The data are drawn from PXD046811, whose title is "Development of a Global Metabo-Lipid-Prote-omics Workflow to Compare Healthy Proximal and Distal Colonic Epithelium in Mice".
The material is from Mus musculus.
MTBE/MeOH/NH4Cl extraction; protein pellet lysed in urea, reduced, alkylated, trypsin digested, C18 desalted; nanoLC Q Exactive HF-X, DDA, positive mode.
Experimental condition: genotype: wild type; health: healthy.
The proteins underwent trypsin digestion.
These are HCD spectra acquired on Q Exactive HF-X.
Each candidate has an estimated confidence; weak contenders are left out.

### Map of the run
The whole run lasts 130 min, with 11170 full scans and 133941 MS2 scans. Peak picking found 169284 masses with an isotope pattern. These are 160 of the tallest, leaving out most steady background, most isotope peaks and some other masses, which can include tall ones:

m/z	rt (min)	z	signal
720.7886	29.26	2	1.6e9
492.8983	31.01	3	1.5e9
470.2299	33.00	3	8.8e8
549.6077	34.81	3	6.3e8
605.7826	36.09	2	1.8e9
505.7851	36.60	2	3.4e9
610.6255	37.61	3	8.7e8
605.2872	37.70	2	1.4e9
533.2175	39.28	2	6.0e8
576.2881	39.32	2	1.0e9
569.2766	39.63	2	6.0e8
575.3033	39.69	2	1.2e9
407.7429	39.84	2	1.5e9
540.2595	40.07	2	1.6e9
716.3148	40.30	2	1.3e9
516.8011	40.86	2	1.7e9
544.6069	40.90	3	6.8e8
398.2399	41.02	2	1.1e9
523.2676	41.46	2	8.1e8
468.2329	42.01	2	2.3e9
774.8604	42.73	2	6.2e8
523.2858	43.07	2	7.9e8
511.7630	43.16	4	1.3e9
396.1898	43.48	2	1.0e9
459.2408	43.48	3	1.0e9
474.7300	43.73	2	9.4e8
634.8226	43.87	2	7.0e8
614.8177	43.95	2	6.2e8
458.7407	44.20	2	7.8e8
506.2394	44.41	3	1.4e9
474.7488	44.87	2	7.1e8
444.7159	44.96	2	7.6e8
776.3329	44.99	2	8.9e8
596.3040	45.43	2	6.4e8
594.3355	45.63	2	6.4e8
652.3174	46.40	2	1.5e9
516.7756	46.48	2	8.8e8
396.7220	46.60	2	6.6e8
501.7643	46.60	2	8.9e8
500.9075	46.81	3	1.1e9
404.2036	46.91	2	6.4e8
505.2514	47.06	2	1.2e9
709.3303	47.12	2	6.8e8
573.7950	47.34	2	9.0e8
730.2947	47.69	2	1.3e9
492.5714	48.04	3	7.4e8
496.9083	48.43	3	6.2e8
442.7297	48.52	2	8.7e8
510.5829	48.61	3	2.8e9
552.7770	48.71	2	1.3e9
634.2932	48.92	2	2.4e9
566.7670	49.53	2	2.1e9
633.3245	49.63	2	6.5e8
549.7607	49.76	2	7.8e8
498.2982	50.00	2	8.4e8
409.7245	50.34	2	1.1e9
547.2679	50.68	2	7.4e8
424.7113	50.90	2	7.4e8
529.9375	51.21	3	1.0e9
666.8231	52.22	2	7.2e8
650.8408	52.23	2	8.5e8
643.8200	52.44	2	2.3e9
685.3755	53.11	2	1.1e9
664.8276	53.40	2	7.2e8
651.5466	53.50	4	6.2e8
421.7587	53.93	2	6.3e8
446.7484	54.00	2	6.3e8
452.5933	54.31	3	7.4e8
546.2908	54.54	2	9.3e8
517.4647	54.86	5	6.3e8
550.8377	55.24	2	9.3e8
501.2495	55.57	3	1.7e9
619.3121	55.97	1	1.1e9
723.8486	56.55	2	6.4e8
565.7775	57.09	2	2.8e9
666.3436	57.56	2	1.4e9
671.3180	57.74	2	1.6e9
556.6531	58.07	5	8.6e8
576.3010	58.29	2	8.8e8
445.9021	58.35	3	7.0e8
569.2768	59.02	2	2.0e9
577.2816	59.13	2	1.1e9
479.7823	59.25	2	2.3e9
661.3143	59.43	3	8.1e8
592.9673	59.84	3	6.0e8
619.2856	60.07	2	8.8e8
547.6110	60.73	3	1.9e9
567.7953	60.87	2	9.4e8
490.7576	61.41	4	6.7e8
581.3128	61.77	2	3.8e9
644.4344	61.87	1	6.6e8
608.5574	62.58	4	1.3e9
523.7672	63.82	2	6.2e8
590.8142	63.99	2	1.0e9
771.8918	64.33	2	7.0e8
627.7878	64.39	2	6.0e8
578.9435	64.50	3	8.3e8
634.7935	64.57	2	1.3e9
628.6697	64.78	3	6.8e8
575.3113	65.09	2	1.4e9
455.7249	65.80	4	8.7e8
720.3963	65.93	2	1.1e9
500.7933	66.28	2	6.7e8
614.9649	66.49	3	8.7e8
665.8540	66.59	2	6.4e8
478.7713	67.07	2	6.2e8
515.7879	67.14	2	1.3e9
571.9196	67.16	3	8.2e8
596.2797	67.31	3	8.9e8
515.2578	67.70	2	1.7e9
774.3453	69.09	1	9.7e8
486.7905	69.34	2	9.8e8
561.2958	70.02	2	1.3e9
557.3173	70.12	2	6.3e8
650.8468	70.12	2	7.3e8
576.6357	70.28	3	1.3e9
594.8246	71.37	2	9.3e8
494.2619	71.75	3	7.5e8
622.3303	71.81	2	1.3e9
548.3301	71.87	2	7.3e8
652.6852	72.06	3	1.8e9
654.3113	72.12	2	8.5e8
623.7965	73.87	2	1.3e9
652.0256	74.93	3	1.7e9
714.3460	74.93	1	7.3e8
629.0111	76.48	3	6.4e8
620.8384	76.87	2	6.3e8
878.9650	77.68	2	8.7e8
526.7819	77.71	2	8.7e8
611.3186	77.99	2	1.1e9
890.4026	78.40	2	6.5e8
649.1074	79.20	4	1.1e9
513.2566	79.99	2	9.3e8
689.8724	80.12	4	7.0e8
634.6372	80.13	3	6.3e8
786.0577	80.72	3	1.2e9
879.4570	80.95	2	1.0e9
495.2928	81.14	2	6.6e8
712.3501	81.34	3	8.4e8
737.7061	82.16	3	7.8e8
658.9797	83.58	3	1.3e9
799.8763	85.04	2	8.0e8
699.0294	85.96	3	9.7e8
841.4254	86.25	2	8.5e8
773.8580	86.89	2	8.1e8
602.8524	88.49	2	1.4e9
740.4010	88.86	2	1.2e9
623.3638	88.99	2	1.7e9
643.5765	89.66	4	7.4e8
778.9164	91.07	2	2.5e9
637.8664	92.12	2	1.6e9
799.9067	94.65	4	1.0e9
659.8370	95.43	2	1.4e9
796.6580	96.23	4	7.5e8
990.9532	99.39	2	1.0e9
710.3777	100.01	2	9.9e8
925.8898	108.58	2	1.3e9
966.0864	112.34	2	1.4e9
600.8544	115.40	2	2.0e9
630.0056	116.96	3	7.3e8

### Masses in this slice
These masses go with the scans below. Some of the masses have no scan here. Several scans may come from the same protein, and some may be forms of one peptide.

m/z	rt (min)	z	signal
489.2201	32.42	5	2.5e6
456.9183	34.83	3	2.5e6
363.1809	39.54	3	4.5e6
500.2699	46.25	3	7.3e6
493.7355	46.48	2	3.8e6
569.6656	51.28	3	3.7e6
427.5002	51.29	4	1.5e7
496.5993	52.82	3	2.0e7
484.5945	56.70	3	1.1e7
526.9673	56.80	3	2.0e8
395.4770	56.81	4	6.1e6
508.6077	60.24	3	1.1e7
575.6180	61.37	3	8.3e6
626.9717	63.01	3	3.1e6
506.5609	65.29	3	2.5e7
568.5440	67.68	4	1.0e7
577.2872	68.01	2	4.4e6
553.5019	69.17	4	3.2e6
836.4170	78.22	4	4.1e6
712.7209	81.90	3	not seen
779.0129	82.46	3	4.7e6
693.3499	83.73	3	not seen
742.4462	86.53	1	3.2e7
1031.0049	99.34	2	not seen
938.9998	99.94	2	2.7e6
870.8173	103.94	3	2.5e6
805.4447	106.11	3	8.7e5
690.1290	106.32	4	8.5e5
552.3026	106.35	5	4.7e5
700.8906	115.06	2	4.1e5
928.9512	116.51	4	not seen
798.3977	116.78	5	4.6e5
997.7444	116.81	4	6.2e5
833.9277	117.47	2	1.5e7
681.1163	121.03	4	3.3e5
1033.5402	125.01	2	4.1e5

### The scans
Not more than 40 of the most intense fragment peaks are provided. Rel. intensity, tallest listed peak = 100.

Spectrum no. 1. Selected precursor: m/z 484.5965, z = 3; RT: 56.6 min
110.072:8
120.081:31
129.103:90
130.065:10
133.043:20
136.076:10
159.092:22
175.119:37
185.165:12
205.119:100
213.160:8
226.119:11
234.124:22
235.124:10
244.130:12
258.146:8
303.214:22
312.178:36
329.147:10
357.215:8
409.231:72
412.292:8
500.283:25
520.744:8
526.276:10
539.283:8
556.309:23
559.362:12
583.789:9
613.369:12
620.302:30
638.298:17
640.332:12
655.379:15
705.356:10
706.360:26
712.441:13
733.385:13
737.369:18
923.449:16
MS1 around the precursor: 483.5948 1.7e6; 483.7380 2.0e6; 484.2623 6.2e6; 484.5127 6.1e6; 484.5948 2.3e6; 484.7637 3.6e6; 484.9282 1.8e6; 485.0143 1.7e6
Proposed sequence: KAVLFC(cam)LSDDKR
Confidence: confident
Next best: none
Source protein: Cofilin-2 (Cfl2, P45591)
Matched peaks: 120.081: imm F; 133.043: imm C(cam); 175.119: y1; 303.214: y2; 412.292: b4; 520.744: y8²⁺; 559.362: b5; 620.302: y5; 733.385: y6
Probable co-eluting peptide: KVQEAVLDKWVNDPHR [z=4] - 312.178: y2; 409.231: y3; 556.309: b5; 638.298: y5; 655.379: b6; 737.369: y6; 923.449: y7

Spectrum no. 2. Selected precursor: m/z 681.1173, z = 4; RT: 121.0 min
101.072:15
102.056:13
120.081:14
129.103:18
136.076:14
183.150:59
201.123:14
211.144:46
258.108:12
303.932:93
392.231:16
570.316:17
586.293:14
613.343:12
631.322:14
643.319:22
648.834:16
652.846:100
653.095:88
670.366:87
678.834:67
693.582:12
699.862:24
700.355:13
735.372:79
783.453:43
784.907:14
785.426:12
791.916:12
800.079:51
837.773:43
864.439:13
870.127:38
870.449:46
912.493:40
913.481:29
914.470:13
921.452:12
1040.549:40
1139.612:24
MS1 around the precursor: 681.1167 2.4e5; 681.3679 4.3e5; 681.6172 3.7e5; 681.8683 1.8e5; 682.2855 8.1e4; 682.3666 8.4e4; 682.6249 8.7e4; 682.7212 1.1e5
Proposed sequence: IPLSQMTRDEINALVQELGFYRK
Confidence: confident
Next best: none
Source protein: Selenoprotein M (Selenom, Q8VHC3)
Matched peaks: 101.072: imm Q; 102.056: imm E; 120.081: imm F; 129.103: y1-H2O; 136.076: imm Y; 183.150: a2; 201.123: int. LS; 211.144: b2; 258.108: int. QE; 392.231: y6²⁺; 570.316: y9²⁺; 586.293: b10²⁺; 613.343: y4; 652.846: y22⁴⁺; 653.095: y22⁴⁺ iso1; 670.366: b6; 699.862: b12²⁺; 735.372: b13²⁺; 783.453: y6; 791.916: b14²⁺; 800.079: y20³⁺; 837.773: y21³⁺; 870.127: y22³⁺; 912.493: y7; 1040.549: y8; 1139.612: y9

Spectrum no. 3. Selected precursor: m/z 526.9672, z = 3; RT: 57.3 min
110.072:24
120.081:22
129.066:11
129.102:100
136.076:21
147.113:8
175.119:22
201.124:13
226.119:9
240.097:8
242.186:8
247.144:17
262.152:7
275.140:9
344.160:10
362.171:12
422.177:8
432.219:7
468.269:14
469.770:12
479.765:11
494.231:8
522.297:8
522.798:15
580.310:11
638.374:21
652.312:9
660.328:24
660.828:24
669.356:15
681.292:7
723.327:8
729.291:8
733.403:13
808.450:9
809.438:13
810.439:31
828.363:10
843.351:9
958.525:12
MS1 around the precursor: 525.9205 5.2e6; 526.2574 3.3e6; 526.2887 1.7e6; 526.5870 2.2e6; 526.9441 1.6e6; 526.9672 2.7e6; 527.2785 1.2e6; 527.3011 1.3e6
Proposed sequence: IKIEHPGLSIGDTAK
Confidence: fairly confident
Next best: none
Source protein: High mobility group protein B2 (Hmgb2, P30681)
Matched peaks: 110.072: imm H; 129.102: y1-H2O; 147.113: y1; 201.124: y2-NH3; 242.186: b2; 479.765: y10²⁺; 669.356: y13²⁺; 733.403: y14²⁺; 958.525: y10

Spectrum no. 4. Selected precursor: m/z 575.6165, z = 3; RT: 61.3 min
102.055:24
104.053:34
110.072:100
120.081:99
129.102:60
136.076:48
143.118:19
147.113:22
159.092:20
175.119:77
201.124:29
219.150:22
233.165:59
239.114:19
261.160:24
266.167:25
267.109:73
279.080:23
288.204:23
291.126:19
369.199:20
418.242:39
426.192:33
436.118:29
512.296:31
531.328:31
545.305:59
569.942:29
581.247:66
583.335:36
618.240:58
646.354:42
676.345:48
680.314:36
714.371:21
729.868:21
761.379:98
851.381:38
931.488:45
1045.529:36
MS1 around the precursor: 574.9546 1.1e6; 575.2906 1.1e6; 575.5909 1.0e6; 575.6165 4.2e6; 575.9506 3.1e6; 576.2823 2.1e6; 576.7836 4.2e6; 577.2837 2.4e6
Proposed sequence: HEWQVNGLDDIKDR
Confidence: confident
Next best: none
Source protein: Cofilin-2 (Cfl2, P45591)
Matched peaks: 102.055: imm E; 110.072: imm H; 159.092: imm W; 175.119: y1; 239.114: a2; 266.167: y4²⁺; 267.109: b2; 291.126: b4²⁺; 418.242: y3; 426.192: b7²⁺; 531.328: y4; 569.942: precursor-NH3³⁺; 581.247: b4; 646.354: y5; 680.314: b5; 729.868: y12²⁺; 761.379: y6; 851.381: b7; 931.488: y8; 1045.529: y9

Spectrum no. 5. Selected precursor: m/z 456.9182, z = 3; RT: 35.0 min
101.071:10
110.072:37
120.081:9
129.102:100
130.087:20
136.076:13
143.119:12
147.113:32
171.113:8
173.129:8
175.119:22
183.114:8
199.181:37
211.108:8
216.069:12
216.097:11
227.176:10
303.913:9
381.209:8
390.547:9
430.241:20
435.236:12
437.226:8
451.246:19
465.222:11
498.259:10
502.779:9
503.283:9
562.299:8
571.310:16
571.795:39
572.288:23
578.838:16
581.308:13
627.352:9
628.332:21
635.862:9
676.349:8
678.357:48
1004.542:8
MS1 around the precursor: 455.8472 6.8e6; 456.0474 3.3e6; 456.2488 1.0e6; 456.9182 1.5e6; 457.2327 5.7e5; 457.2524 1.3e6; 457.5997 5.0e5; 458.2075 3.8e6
Proposed sequence: INHTFRPQVEK
Confidence: confident
Next best: none
Source protein: Biorientation of chromosomes in cell division protein 1-like 1 (Bod1l, E9Q6J5)
Matched peaks: 101.071: imm Q; 110.072: imm H; 120.081: imm F; 129.102: y1-H2O; 130.087: y1-NH3; 147.113: y1; 211.108: b2-NH3; 381.209: y9³⁺; 451.246: precursor-NH3³⁺; 502.779: y8²⁺; 503.283: y4; 562.299: y9-H2O²⁺; 571.310: y9²⁺; 628.332: y10²⁺

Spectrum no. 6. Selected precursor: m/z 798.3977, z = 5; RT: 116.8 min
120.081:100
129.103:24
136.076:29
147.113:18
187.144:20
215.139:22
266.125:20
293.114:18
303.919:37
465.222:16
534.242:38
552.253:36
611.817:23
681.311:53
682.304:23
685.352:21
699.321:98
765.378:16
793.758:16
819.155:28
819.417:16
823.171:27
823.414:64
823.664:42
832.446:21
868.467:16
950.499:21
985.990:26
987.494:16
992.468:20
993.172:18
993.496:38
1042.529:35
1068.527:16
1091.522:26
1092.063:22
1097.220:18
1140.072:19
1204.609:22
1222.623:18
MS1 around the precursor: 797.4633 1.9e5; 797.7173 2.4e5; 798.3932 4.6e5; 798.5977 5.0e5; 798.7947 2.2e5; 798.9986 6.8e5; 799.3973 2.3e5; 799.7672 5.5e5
Proposed sequence: HQQASFPSQEELQTVISEKEKEITDLC(cam)NELESLK
Confidence: tentative
Next best: none
Source protein: Kinectin (Ktn1, Q61595), if the peptide is right
Matched peaks: 120.081: imm F; 129.103: y1-H2O; 147.113: y1; 187.144: int. IT-CO; 215.139: int. IT; 266.125: b2; 465.222: b4; 534.242: b5-H2O; 552.253: b5; 681.311: b6-H2O; 699.321: b6; 832.446: y7; 992.468: y8; 993.172: y25³⁺; 1097.220: y28³⁺

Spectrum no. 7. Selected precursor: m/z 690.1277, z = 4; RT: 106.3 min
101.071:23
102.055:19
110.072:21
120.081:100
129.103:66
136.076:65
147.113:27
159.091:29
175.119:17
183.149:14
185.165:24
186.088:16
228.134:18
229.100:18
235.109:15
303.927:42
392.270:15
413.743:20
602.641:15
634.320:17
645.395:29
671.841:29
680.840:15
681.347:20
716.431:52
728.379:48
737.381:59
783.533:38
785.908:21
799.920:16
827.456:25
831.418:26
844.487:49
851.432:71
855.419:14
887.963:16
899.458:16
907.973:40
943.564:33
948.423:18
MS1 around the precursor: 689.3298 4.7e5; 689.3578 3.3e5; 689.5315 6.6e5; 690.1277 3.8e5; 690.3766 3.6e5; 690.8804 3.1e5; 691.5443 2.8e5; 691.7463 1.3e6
Proposed sequence: KAVAWLHDHAGSSIPMLVQAANSLLK
Confidence: fairly confident
Next best: none
Source protein: von Willebrand factor A domain-containing protein 5A (Vwa5a, Q99KC8)
Matched peaks: 101.071: imm Q; 110.072: imm H; 129.103: y1-H2O; 147.113: y1; 159.091: imm W; 186.088: int. AN; 228.134: int. VQ; 229.100: int. PM; 413.743: y8-H2O²⁺; 645.395: y6; 671.841: b13-H2O²⁺; 680.840: b13²⁺; 681.347: b13²⁺ iso1; 716.431: y7; 728.379: b14-H2O²⁺; 737.381: b14²⁺; 785.908: b15²⁺; 827.456: y8-NH3; 844.487: y8; 851.432: b16²⁺; 899.458: b17-NH3²⁺; 907.973: b17²⁺; 943.564: y9

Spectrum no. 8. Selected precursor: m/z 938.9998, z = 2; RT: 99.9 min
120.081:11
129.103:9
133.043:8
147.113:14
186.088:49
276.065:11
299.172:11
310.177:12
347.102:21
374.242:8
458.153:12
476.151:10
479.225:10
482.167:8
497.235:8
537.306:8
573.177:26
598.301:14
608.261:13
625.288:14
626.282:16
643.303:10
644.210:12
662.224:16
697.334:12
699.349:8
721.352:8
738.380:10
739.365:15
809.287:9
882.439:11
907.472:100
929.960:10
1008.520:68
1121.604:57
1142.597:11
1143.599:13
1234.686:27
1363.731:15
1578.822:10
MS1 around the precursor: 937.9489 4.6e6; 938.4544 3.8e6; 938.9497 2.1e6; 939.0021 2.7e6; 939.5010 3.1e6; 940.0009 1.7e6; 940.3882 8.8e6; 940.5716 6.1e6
Proposed sequence: ANLGGTEILTPLC(cam)NIYK
Confidence: confident
Next best: none
Source protein: von Willebrand factor A domain-containing protein 5A (Vwa5a, Q99KC8)
Matched peaks: 129.103: y1-H2O; 133.043: imm C(cam); 147.113: y1; 186.088: b2; 299.172: b3; 310.177: y2; 497.235: b6-NH3; 537.306: y4; 598.301: int. PLC(cam)NI; 626.282: b7-NH3; 643.303: b7; 697.334: y5; 738.380: b8-H2O; 739.365: b8-NH3; 907.472: y7; 1008.520: y8; 1121.604: y9; 1234.686: y10; 1363.731: y11; 1578.822: y14

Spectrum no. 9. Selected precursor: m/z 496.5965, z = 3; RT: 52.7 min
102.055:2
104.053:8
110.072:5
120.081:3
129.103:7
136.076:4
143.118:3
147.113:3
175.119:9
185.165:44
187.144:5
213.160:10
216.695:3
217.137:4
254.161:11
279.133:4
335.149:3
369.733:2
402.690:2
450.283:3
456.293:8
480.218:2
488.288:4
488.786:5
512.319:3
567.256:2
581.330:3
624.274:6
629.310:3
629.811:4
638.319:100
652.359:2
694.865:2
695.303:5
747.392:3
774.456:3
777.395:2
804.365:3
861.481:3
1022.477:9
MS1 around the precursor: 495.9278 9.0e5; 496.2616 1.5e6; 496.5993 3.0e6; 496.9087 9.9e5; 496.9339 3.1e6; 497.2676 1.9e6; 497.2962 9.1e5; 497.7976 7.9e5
Proposed sequence: VIPRPVMAGSSSMR
Confidence: fairly confident
Next best: none
Source protein: von Willebrand factor A domain-containing protein 5A (Vwa5a, Q99KC8)
Matched peaks: 104.053: imm M; 175.119: y1; 185.165: a2; 213.160: b2; 254.161: int. PR; 450.283: int. PRPV; 567.256: y5; 624.274: y6; 629.310: y12-H2O²⁺; 629.811: y12-NH3²⁺; 638.319: y12²⁺; 652.359: int. PRPVMA; 694.865: y13²⁺; 1022.477: y10

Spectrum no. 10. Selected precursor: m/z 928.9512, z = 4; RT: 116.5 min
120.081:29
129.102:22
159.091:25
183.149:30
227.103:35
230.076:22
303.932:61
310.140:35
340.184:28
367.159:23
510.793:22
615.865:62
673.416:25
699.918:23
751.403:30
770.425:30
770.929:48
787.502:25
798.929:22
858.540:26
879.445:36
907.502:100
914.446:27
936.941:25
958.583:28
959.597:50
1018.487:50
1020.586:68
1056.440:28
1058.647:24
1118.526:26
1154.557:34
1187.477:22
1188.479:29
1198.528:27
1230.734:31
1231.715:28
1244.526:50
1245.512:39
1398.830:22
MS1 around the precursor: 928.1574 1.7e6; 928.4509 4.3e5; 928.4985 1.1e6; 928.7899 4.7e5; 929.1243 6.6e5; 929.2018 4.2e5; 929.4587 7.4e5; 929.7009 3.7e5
Proposed sequence: SVDLHPTEPWMLASLYN(deam)GSVC(cam)VWNHETQTLVK
Confidence: tentative
Next best: none
Source protein: Coatomer subunit beta' (Copb2, O55029), if the peptide is right
Matched peaks: 129.102: y1-H2O; 159.091: imm W; 879.445: y15²⁺; 936.941: y16²⁺; 1018.487: y17²⁺; 1118.526: y19²⁺

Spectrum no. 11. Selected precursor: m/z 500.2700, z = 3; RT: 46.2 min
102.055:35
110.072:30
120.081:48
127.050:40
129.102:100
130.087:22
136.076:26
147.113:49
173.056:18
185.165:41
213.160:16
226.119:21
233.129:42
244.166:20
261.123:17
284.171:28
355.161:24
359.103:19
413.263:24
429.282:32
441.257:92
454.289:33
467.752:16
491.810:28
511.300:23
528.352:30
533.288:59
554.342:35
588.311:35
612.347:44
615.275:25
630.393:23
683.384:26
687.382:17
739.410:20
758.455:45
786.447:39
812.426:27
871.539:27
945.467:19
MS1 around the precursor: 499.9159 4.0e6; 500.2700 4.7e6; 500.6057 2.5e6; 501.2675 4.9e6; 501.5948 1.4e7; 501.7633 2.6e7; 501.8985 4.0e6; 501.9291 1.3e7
Proposed sequence: RVNAIEEVNNNVK
Confidence: confident
Next best: none
Source protein: ADP-ribosylation factor-binding protein GGA1 (Gga1, Q8R0H9)
Matched peaks: 102.055: imm E; 120.081: b2-NH3²⁺; 129.102: y1-H2O; 130.087: y1-NH3; 147.113: y1; 413.263: a4; 441.257: b4; 554.342: b5; 588.311: y5; 683.384: b6; 687.382: y6; 812.426: b7; 945.467: y8

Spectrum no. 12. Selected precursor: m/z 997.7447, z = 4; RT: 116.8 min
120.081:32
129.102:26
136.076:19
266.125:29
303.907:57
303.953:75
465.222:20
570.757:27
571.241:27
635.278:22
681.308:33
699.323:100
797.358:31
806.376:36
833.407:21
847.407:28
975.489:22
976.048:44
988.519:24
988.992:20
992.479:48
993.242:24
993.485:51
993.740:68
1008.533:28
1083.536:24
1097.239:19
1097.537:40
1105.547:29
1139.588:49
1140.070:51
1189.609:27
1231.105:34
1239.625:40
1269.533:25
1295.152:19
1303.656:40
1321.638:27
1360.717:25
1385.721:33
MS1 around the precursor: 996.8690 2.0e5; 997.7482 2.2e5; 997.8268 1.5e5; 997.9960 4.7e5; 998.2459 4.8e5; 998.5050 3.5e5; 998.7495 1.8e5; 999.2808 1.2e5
Proposed sequence: HQQASFPSQEELQTVISEKEKEITDLC(cam)NELESLK
Confidence: fairly confident
Next best: none
Source protein: Kinectin (Ktn1, Q61595)
Matched peaks: 120.081: imm F; 129.102: y1-H2O; 266.125: b2; 465.222: b4; 570.757: b10²⁺; 571.241: int. PSQEE; 635.278: b11²⁺; 681.308: b6-H2O; 699.323: b6; 797.358: b14-H2O²⁺; 806.376: b14²⁺; 847.407: b15-NH3²⁺; 992.479: y8; 993.242: precursor-H2O⁴⁺; 993.485: precursor-NH3⁴⁺; 993.740: precursor-NH3⁴⁺ iso1; 1105.547: y9; 1139.588: y19²⁺; 1140.070: b20-H2O²⁺; 1231.105: y21-NH3²⁺; 1239.625: y21²⁺; 1269.533: b11; 1295.152: y22-NH3²⁺; 1303.656: y22²⁺; 1321.638: y11

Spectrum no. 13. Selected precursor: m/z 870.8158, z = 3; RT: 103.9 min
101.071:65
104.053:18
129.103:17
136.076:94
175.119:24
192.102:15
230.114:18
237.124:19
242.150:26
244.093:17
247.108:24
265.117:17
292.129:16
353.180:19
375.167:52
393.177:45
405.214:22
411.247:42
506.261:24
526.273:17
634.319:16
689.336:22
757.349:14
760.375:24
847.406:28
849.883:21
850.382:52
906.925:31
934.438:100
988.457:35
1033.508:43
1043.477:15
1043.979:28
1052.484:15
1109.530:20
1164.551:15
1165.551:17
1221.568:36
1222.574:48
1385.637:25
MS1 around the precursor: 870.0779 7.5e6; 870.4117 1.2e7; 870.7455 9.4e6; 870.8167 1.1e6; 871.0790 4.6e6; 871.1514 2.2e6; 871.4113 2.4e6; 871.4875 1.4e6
Proposed sequence: TVQALKQEIEVLKEEIGNAQLEK
Confidence: tentative
Next best: KLQSLFQSEREALFHSARPLPR (doubtful)
Different peptides fit this precursor.
Source protein: Kinectin (Ktn1, Q61595), if the peptide is right
Matched peaks for the first candidate: 101.071: imm Q; 129.103: y1-H2O
Probable co-eluting peptide: YTQLQYIGEGAYGMVSSAYDHVR [z=3] - 175.119: y1; 265.117: b2; 393.177: b3; 411.247: y3; 506.261: b4; 526.273: y4; 634.319: b5; 689.336: y5; 760.375: y6; 847.406: y7; 934.438: y8; 1033.508: y9; 1164.551: y10; 1221.568: y11

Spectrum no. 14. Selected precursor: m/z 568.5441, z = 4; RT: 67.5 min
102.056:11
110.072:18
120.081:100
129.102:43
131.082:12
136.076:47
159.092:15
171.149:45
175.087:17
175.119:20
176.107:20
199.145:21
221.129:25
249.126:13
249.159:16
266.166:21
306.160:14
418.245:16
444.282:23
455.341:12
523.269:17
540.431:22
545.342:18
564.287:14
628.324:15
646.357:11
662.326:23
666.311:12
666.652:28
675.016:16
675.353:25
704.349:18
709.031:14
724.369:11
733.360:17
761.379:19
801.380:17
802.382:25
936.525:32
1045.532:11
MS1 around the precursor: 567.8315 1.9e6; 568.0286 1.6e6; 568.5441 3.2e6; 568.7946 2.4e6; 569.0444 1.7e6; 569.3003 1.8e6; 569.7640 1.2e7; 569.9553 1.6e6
Compared with scan 4, the neutral mass is about 546.32 Da heavier. Shared peaks include scan 4's y1, y3, y4²⁺, y5, y6 and y9. Shifted by that mass, divided by the ion's charge: scan 4's b4²⁺ to 564.287 (b9²⁺ here).
Proposed sequence: FTGIKHEWQVNGLDDIKDR
Confidence: fairly confident
Next best: none
Source protein: Cofilin-2 (Cfl2, P45591)
Matched peaks: 102.056: imm E; 110.072: imm H; 120.081: imm F; 159.092: imm W; 175.119: y1; 221.129: a2; 249.126: b2; 266.166: y4²⁺; 418.245: y3; 523.269: y9²⁺; 564.287: b9²⁺; 628.324: y11-NH3²⁺; 646.357: y5; 662.326: b11-NH3²⁺; 675.016: y17³⁺; 675.353: y17³⁺ iso1; 761.379: y6; 1045.532: y9

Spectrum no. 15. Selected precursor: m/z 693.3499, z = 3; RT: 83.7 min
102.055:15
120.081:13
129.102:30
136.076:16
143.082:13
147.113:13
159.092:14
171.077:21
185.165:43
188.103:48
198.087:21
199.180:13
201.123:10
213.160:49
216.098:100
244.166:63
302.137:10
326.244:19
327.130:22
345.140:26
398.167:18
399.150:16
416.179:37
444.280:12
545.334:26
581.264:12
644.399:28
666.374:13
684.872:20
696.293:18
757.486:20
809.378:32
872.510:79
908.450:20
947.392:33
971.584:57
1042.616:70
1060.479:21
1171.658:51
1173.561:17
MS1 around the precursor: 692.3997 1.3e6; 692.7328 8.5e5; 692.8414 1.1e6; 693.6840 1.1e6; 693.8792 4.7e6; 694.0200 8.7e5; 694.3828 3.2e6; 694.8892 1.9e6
Proposed sequence: QKVWSEVNQAVLDYENR
Confidence: fairly confident
Next best: none
Source protein: Glucose-induced degradation protein 8 homolog (Gid8, Q9D7M1)
Matched peaks: 102.055: imm E; 136.076: imm Y; 159.092: imm W; 581.264: y4; 696.293: y5; 809.378: y6; 908.450: y7

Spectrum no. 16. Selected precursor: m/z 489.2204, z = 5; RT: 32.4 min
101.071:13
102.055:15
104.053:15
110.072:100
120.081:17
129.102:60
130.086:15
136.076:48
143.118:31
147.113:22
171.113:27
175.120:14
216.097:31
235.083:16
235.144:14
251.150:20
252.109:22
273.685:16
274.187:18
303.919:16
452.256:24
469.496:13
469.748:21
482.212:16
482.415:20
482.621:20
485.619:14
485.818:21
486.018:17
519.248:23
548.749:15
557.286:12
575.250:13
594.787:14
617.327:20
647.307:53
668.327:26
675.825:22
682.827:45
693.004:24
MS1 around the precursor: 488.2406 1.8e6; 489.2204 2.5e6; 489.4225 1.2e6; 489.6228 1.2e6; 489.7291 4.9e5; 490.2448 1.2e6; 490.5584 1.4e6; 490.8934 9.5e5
Proposed sequence: NHMHLHTGDRPYEC(cam)HLC(cam)HK
Confidence: tentative
Next best: none
Source protein: Zinc finger and BTB domain-containing protein 7B (Zbtb7b, Q64321), if the peptide is right
Matched peaks: 102.055: imm E; 104.053: imm M; 110.072: imm H; 129.102: y1-H2O; 130.086: y1-NH3; 136.076: imm Y; 147.113: y1; 235.083: b2-NH3; 252.109: b2; 485.619: precursor-H2O⁵⁺; 485.818: precursor-NH3⁵⁺; 486.018: precursor-NH3⁵⁺ iso1; 519.248: int. HMHL; 557.286: y4

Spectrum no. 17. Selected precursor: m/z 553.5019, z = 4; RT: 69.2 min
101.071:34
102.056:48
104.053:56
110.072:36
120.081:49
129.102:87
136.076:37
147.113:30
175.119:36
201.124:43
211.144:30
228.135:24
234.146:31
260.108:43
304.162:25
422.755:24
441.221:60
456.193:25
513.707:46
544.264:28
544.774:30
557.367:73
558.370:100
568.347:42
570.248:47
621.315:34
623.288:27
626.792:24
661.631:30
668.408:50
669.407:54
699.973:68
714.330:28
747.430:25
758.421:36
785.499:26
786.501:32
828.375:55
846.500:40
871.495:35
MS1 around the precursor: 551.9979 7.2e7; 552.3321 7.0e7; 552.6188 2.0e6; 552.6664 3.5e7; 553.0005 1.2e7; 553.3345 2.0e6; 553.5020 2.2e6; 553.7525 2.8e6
Proposed sequence: IDDGHRLC(cam)GDLMNC(cam)LHER
Confidence: confident
Next best: none
Source protein: Protein kinase C and casein kinase substrate in neurons protein 2 (Pacsin2, Q9WVE8)
Matched peaks: 102.056: imm E; 104.053: imm M; 110.072: imm H; 175.119: y1; 201.124: a2; 304.162: y2; 441.221: y3; 570.248: b10²⁺; 623.288: y15³⁺; 626.792: b11²⁺; 661.631: y16³⁺; 699.973: y17³⁺; 714.330: y5; 828.375: y6

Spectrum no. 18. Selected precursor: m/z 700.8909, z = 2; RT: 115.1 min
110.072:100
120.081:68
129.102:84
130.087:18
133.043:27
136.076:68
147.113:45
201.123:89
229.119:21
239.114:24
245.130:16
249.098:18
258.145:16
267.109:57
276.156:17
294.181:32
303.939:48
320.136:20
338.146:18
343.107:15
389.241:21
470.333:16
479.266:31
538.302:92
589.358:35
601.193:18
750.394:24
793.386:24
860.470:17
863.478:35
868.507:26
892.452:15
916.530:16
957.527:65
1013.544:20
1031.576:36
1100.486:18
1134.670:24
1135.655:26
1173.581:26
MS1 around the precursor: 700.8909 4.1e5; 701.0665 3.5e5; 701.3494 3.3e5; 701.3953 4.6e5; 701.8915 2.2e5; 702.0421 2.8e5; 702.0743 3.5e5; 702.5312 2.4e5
Proposed sequence: HEAWLLLPFFK
Confidence: confident
Next best: none
Source protein: Serine/threonine-protein kinase 16 (Stk16, O88697)
Matched peaks: 110.072: imm H; 120.081: imm F; 129.102: y1-H2O; 130.087: y1-NH3; 147.113: y1; 239.114: a2; 245.130: int. PF; 249.098: b2-H2O; 267.109: b2; 294.181: y2; 320.136: b3-H2O; 338.146: b3; 538.302: y4; 750.394: b6; 863.478: b7; 1134.670: y9
Probable co-eluting peptide: VKLDDLLAYLPSSDTPLLK [z=3] - 470.333: y4; 860.470: y8; 957.527: y9; 1031.576: b9

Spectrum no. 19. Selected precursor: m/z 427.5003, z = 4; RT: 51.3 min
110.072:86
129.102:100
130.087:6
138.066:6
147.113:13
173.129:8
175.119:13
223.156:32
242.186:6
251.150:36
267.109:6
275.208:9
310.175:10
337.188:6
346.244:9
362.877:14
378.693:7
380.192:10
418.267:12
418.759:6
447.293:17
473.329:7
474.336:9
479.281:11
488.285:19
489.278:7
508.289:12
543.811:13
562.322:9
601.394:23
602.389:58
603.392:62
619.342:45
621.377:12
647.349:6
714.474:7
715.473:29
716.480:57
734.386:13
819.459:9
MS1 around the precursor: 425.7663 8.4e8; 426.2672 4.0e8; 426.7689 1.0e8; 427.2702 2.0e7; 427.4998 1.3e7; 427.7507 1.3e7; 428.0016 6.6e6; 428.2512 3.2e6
Against scan 3, this peptide measures about 128.09 Da heavier. Recurring here: that scan's b2 and y1. Shifted by that mass, divided by the ion's charge: that scan's y10²⁺ to 543.811 (y11²⁺ here).
Proposed sequence: IKIEHPGLSIGDTAKK
Confidence: confident
Next best: none
Source protein: High mobility group protein B2 (Hmgb2, P30681)
Matched peaks: 110.072: imm H; 129.102: y1-H2O; 130.087: y1-NH3; 147.113: y1; 242.186: b2; 275.208: y2; 310.175: y6²⁺; 346.244: y3; 362.877: y11³⁺; 380.192: int. IEH; 447.293: y4; 479.281: b9-H2O²⁺; 488.285: b9²⁺; 489.278: y14³⁺; 508.289: int. KIEH; 543.811: y11²⁺; 562.322: y5; 619.342: y6; 621.377: b5; 819.459: y8

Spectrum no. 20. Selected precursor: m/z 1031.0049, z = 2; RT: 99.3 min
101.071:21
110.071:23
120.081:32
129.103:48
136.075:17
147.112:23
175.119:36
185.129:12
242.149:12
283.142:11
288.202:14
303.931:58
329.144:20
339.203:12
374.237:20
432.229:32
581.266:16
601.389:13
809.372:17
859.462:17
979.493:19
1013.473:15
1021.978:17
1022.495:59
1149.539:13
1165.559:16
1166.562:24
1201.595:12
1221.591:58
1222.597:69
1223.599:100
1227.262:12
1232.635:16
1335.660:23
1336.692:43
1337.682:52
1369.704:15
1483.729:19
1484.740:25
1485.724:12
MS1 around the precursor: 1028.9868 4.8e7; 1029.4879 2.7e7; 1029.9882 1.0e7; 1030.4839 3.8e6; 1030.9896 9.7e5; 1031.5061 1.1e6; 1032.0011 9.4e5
Proposed sequence: (pyro)-QKVWSEVNQAVLDYENR
Confidence: fairly confident
Next best: none
Source protein: Glucose-induced degradation protein 8 homolog (Gid8, Q9D7M1)
Matched peaks: 101.071: imm Q; 136.075: imm Y; 175.119: y1; 339.203: b3; 581.266: y4; 809.372: y6; 979.493: y8; 1022.495: precursor-NH3²⁺; 1221.591: y10; 1222.597: y10 iso1; 1223.599: y10 iso2

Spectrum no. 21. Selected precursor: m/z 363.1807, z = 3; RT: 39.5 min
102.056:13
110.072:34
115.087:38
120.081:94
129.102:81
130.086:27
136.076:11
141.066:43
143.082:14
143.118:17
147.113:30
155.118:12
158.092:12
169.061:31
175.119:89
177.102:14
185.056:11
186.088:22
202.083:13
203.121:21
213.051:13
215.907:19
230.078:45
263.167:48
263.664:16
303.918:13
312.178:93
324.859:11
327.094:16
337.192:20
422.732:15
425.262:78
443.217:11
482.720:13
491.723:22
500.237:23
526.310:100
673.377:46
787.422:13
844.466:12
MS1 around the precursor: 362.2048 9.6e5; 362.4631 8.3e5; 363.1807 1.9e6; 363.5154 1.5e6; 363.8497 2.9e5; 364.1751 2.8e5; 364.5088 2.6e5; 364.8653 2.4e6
Proposed sequence: ANDNFTIHR
Confidence: confident
Next best: none
Source protein: von Willebrand factor A domain-containing protein 5A (Vwa5a, Q99KC8)
Matched peaks: 110.072: imm H; 120.081: imm F; 158.092: a2; 169.061: b2-NH3; 175.119: y1; 186.088: b2; 202.083: int. ND-CO; 230.078: int. ND; 312.178: y2; 337.192: y5²⁺; 425.262: y3; 443.217: y7-NH3²⁺; 500.237: y8-NH3²⁺; 526.310: y4; 673.377: y5; 787.422: y6

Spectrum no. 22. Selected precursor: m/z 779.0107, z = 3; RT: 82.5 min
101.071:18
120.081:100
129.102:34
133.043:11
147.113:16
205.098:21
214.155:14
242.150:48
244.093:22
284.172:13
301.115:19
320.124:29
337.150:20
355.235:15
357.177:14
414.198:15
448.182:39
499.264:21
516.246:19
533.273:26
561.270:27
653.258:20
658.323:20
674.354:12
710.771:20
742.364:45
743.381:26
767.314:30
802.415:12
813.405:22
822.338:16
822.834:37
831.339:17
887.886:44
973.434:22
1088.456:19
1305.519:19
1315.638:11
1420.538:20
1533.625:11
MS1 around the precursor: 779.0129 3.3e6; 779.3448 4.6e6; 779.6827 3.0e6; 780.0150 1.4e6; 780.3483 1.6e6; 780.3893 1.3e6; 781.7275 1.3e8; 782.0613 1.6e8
Proposed sequence: FGDQILQIDGC(cam)DC(cam)AGWNTHK
Confidence: confident
Next best: none
Source protein: Syntenin-2 (Sdcbp2, Q99JZ0)
Matched peaks: 101.071: imm Q; 120.081: imm F; 129.102: y1-H2O; 133.043: imm C(cam); 147.113: y1; 205.098: b2; 214.155: int. QI-CO; 242.150: int. QI; 244.093: int. DQ; 284.172: y2; 301.115: int. GDQ; 320.124: b3; 355.235: int. QIL; 357.177: int. DQI; 414.198: int. GDQI; 448.182: b4; 499.264: y4; 533.273: a5; 561.270: b5; 653.258: y11²⁺; 674.354: b6; 710.771: y12²⁺; 742.364: y6; 767.314: y13²⁺; 802.415: b7; 813.405: y7; 822.338: y14-H2O²⁺; 822.834: y14-NH3²⁺; 831.339: y14²⁺; 887.886: y15²⁺; 973.434: y8; 1088.456: y9; 1305.519: y11; 1420.538: y12; 1533.625: y13

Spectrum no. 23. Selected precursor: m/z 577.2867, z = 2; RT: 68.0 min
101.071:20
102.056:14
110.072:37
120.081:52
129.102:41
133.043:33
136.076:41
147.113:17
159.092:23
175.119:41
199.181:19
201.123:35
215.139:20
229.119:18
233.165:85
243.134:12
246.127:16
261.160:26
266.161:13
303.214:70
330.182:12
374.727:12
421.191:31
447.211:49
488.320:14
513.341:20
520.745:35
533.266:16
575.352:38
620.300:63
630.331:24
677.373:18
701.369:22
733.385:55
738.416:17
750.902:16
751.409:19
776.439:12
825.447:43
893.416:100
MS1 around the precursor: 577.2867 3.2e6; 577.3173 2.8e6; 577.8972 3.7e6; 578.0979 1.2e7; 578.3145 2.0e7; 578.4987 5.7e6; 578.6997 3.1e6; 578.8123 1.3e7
Relative to scan 1, the neutral mass is about 298.21 Da lighter. The peaks in common include scan 1's y1, y2, y5, y6 and y8²⁺. Shifted by that mass: scan 1's b5 to 261.160 (b2 here).
Proposed sequence: LFC(cam)LSDDKR
Confidence: confident
Next best: none
Source protein: Cofilin-2 (Cfl2, P45591)
Matched peaks: 120.081: imm F; 133.043: imm C(cam); 175.119: y1; 201.123: int. LS; 233.165: a2; 261.160: b2; 303.214: y2; 421.191: b3; 447.211: y7²⁺; 520.745: y8²⁺; 533.266: y4; 620.300: y5; 733.385: y6; 893.416: y7

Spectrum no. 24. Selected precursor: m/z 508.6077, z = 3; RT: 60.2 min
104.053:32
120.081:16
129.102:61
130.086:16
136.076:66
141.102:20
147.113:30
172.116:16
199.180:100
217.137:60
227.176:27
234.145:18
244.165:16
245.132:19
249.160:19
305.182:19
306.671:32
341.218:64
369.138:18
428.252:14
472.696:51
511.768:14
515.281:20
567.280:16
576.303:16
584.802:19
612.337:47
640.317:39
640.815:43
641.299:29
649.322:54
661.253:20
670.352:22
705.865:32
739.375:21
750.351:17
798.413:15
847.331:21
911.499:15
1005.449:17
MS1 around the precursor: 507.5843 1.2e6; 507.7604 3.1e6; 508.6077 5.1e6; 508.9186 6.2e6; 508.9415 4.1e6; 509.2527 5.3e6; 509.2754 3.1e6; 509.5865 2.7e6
Proposed sequence: LLEEQLQHEVASK
Confidence: confident
Next best: none
Source protein: Kinectin (Ktn1, Q61595)
Matched peaks: 129.102: y1-H2O; 130.086: y1-NH3; 147.113: y1; 199.180: a2; 227.176: b2; 234.145: y2; 305.182: y3; 511.768: y9-NH3²⁺; 515.281: y5-H2O; 584.802: y10²⁺; 640.317: y11-H2O²⁺; 640.815: y11-NH3²⁺; 649.322: y11²⁺; 670.352: y6; 705.865: y12²⁺; 798.413: y7; 911.499: y8
Probable co-eluting peptide: MLFKDDYPSSPPK [z=3] - 244.165: y2; 245.132: b2; 341.218: y3; 428.252: y4; 612.337: y6; 750.351: b6; 1005.449: y9

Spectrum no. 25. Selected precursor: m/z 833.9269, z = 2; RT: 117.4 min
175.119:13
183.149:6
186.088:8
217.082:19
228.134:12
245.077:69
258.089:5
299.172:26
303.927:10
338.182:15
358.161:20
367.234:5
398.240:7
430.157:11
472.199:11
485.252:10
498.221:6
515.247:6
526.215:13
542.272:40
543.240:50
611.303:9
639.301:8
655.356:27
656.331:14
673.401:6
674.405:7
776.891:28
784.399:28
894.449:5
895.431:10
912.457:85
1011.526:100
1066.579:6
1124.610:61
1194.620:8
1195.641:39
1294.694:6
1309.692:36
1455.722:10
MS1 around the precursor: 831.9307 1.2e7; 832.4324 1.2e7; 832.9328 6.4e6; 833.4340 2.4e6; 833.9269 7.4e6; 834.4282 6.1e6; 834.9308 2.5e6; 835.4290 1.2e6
Proposed sequence: DEINALVQELGFYR
Confidence: confident
Next best: none
Source protein: Selenoprotein M (Selenom, Q8VHC3)
Matched peaks: 175.119: y1; 186.088: int. NA; 217.082: a2; 228.134: int. IN; 245.077: b2; 299.172: int. INA; 338.182: y2; 358.161: b3; 398.240: int. NALV; 472.199: b4; 485.252: y3; 515.247: a5; 526.215: b5-NH3; 542.272: y4; 543.240: b5; 639.301: b6-NH3; 655.356: y5; 656.331: b6; 784.399: y6; 894.449: y7-H2O; 895.431: y7-NH3; 912.457: y7; 1011.526: y8; 1124.610: y9; 1195.641: y10; 1309.692: y11

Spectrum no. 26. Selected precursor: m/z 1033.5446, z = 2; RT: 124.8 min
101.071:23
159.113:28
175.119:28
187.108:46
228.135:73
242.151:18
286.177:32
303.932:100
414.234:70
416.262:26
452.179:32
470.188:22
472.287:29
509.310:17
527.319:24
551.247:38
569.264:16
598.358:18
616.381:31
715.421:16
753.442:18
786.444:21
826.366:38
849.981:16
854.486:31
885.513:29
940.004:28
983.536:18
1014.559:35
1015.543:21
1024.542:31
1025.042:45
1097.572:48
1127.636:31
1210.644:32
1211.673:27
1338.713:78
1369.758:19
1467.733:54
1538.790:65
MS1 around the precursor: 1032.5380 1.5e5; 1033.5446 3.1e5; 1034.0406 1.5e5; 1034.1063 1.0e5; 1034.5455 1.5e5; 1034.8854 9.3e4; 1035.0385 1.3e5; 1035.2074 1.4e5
Proposed sequence: (pyro)-QGAETVQELLEVAKDSIPR
Confidence: confident
Next best: none
Source protein: Ectonucleoside triphosphate diphosphohydrolase 5 (Entpd5, Q9WUZ9)
Matched peaks: 101.071: imm Q; 175.119: y1; 414.234: int. VAKD; 452.179: b5-H2O; 470.188: b5; 472.287: y4; 551.247: b6-H2O; 569.264: b6; 715.421: y6; 786.444: y7; 826.366: b8; 885.513: y8; 1014.559: y9; 1024.542: precursor-H2O²⁺; 1025.042: precursor-NH3²⁺; 1127.636: y10; 1369.758: y12

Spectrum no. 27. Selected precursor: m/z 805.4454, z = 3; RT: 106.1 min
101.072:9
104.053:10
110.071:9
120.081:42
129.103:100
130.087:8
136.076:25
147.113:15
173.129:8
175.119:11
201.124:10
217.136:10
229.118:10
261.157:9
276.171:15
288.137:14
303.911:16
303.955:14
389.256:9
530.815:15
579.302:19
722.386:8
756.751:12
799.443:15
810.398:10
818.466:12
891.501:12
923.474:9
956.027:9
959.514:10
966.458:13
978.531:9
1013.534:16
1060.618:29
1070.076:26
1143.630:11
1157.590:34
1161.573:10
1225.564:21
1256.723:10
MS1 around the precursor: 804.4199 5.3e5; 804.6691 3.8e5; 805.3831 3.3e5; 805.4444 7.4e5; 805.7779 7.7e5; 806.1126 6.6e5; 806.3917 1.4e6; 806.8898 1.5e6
Proposed sequence: FKLDEFYIGQIPLKEVTFAR
Confidence: fairly confident
Next best: none
Source protein: Histone-lysine N-methyltransferase SETD1A (Setd1a, E9PYH6)
Matched peaks: 101.072: imm Q; 120.081: imm F; 136.076: imm Y; 175.119: y1; 276.171: b2; 389.256: b3; 530.815: y9²⁺; 722.386: y6; 799.443: precursor-H2O³⁺; 891.501: y15²⁺; 956.027: y16²⁺; 1013.534: y17²⁺; 1060.618: y9; 1070.076: y18²⁺

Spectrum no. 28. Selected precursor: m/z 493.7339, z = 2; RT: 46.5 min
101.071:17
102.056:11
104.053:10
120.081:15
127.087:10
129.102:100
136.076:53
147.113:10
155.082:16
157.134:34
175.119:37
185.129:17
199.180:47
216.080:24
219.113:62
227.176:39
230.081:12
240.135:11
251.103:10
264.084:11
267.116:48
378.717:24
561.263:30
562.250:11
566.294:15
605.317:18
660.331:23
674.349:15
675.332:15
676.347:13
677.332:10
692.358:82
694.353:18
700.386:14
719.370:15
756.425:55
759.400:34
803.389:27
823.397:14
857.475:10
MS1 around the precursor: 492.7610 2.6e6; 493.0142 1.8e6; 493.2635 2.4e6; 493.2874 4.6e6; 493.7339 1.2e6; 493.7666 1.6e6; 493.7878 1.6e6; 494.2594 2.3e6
Proposed sequence: YMSITSER
Confidence: confident
Next best: none
Source protein: EGF-containing fibulin-like extracellular matrix protein 2 (Efemp2, Q9WVJ9)
Matched peaks: 102.056: imm E; 104.053: imm M; 136.076: imm Y; 175.119: y1; 267.116: a2; 605.317: y5; 674.349: y6-H2O; 675.332: y6-NH3; 692.358: y6; 823.397: y7

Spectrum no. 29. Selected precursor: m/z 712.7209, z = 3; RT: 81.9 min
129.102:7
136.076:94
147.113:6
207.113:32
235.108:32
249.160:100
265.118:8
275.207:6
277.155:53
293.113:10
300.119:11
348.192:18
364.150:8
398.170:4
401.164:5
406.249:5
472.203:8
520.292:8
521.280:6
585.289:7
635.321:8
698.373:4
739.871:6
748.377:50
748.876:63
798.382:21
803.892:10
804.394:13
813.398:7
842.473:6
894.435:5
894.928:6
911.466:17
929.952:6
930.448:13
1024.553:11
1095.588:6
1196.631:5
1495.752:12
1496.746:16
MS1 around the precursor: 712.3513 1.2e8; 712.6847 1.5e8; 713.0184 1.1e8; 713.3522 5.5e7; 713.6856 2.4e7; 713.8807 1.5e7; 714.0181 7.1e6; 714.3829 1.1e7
Proposed sequence: no confident match

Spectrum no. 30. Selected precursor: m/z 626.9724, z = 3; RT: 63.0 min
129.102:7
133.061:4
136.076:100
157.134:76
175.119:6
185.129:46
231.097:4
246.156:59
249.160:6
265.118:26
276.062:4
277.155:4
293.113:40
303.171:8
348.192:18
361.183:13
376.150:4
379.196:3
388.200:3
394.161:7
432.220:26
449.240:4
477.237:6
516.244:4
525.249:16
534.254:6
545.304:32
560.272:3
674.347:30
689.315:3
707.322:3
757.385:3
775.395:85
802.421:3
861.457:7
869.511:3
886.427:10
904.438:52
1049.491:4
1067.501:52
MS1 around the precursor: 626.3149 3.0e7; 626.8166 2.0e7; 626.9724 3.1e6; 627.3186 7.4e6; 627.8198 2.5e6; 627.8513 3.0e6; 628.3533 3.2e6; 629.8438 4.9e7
Proposed sequence: DC(cam)LADVDTKPAYQNLR
Confidence: tentative
Next best: none
Source protein: Biorientation of chromosomes in cell division protein 1-like 1 (Bod1l, E9Q6J5) (or a close relative), if the peptide is right
Matched peaks: 136.076: imm Y; 175.119: y1; 276.062: b2; 802.421: y14²⁺; 861.457: y7
Probable co-eluting peptide: ALYETELADAR [z=2] - 185.129: b2; 246.156: y2; 348.192: b3; 361.183: y3; 432.220: y4; 477.237: b4; 545.304: y5; 674.347: y6; 707.322: b6; 775.395: y7; 904.438: y8; 1067.501: y9

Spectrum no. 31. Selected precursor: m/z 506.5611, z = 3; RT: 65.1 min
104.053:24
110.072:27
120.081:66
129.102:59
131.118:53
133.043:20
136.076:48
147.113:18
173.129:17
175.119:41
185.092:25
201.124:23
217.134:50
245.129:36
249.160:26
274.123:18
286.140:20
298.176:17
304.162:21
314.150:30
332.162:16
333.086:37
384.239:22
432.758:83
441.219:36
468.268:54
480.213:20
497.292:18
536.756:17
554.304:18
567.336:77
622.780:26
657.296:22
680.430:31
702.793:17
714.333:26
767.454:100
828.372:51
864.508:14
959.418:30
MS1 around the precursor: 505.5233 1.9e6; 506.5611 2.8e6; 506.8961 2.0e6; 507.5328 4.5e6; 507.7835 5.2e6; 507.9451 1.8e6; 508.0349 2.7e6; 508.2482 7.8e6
Against scan 17, this peptide measures about 693.32 Da lighter. Shared peaks include scan 17's y1, y2, y3, y5 and y6.
Proposed sequence: LC(cam)GDLMNC(cam)LHER
Confidence: confident
Next best: none
Source protein: Protein kinase C and casein kinase substrate in neurons protein 2 (Pacsin2, Q9WVE8)
Matched peaks: 104.053: imm M; 110.072: imm H; 133.043: imm C(cam); 175.119: y1; 274.123: b2; 286.140: int. GDL; 304.162: y2; 333.086: int. C(cam)GD; 441.219: y3; 480.213: y7²⁺; 536.756: y8²⁺; 554.304: y4; 622.780: y10²⁺; 702.793: y11²⁺; 714.333: y5; 828.372: y6; 959.418: y7

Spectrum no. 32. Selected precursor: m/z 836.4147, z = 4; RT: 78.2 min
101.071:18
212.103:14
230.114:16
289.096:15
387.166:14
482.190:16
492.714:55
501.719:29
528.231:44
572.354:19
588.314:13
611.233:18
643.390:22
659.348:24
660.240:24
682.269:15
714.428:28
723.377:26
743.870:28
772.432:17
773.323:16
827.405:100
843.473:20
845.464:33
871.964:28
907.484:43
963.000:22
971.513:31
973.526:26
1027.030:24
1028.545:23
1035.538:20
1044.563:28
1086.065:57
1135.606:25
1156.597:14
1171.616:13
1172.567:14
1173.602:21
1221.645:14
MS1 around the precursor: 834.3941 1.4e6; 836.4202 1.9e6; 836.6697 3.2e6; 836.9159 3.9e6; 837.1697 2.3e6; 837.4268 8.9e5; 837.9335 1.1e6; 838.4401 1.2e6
Proposed sequence: C(cam)QNEQLQTAVTQQASQIQQHKDQYNLLK
Confidence: fairly confident
Next best: none
Source protein: General vesicular transport factor p115 (Uso1, Q9Z1Z0)
Matched peaks: 101.071: imm Q; 289.096: b2; 660.240: b5; 773.323: b6; 871.964: y14²⁺; 907.484: y15²⁺; 963.000: y16-NH3²⁺; 971.513: y16²⁺; 1027.030: y17-NH3²⁺; 1035.538: y17²⁺; 1086.065: y18²⁺; 1135.606: y19²⁺; 1221.645: y21²⁺

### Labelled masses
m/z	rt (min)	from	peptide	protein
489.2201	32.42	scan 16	NHMHLHTGDRPYEC(cam)HLC(cam)HK (uncertain)	Zbtb7b, if the peptide is right
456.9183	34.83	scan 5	INHTFRPQVEK	Bod1l
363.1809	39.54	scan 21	ANDNFTIHR	Vwa5a
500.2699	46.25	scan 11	RVNAIEEVNNNVK	Gga1
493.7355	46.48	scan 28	YMSITSER	Efemp2
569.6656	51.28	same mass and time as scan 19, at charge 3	IKIEHPGLSIGDTAKK	Hmgb2
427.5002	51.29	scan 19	IKIEHPGLSIGDTAKK	Hmgb2
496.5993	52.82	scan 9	VIPRPVMAGSSSMR	Vwa5a
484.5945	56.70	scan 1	KAVLFC(cam)LSDDKR	Cfl2
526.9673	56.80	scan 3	IKIEHPGLSIGDTAK	Hmgb2
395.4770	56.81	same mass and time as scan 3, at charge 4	IKIEHPGLSIGDTAK	Hmgb2
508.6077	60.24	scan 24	LLEEQLQHEVASK	Ktn1
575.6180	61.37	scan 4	HEWQVNGLDDIKDR	Cfl2
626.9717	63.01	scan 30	DC(cam)LADVDTKPAYQNLR (uncertain)	Bod1l (or a close relative), if the peptide is right
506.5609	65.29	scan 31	LC(cam)GDLMNC(cam)LHER	Pacsin2
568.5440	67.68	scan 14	FTGIKHEWQVNGLDDIKDR	Cfl2
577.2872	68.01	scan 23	LFC(cam)LSDDKR	Cfl2
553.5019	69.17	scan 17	IDDGHRLC(cam)GDLMNC(cam)LHER	Pacsin2
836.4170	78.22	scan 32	C(cam)QNEQLQTAVTQQASQIQQHKDQYNLLK	Uso1
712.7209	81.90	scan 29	unassigned	-
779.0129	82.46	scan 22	FGDQILQIDGC(cam)DC(cam)AGWNTHK	Sdcbp2
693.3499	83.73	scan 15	QKVWSEVNQAVLDYENR	Gid8
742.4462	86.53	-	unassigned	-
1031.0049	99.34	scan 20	(pyro)-QKVWSEVNQAVLDYENR	Gid8
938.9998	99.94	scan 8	ANLGGTEILTPLC(cam)NIYK	Vwa5a
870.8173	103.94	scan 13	TVQALKQEIEVLKEEIGNAQLEK (only a guess)	Ktn1, if the peptide is right
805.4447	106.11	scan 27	FKLDEFYIGQIPLKEVTFAR	Setd1a
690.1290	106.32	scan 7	KAVAWLHDHAGSSIPMLVQAANSLLK	Vwa5a
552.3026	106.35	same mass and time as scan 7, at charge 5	KAVAWLHDHAGSSIPMLVQAANSLLK	Vwa5a
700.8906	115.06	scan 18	HEAWLLLPFFK	Stk16
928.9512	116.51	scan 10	SVDLHPTEPWMLASLYN(deam)GSVC(cam)VWNHETQTLVK (uncertain)	Copb2, if the peptide is right
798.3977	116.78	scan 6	HQQASFPSQEELQTVISEKEKEITDLC(cam)NELESLK (uncertain)	Ktn1, if the peptide is right
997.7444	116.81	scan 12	HQQASFPSQEELQTVISEKEKEITDLC(cam)NELESLK	Ktn1
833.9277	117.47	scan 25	DEINALVQELGFYR	Selenom
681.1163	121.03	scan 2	IPLSQMTRDEINALVQELGFYRK	Selenom
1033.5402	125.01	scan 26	(pyro)-QGAETVQELLEVAKDSIPR	Entpd5

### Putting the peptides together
- Scans 1, 4, 14 and 23: 4 peptides of Cofilin-2 (Cfl2, P45591). These scans cover residues 34-45 and 128-146 of its 166 residues.
- Scans 2 and 25: 2 peptides of Selenoprotein M (Selenom, Q8VHC3). These scans cover residues 95-117 of its 145 residues.
- Scans 3 and 19: 2 peptides of High mobility group protein B2 (Hmgb2, P30681). These scans cover residues 113-128 of its 210 residues.
- Scans 7, 8, 9 and 21: 4 peptides of von Willebrand factor A domain-containing protein 5A (Vwa5a, Q99KC8). These scans cover residues 362-378, 539-547, 607-620 and 758-783 of its 793 residues.
- Scans 12 and 24: 2 peptides of Kinectin (Ktn1, Q61595). These scans cover residues 687-699 and 962-995 of its 1327 residues. Scans 6 and 13 may belong here too.
- Scans 17 and 31: 2 peptides of Protein kinase C and casein kinase substrate in neurons protein 2 (Pacsin2, Q9WVE8). These scans cover residues 31-48 of its 486 residues.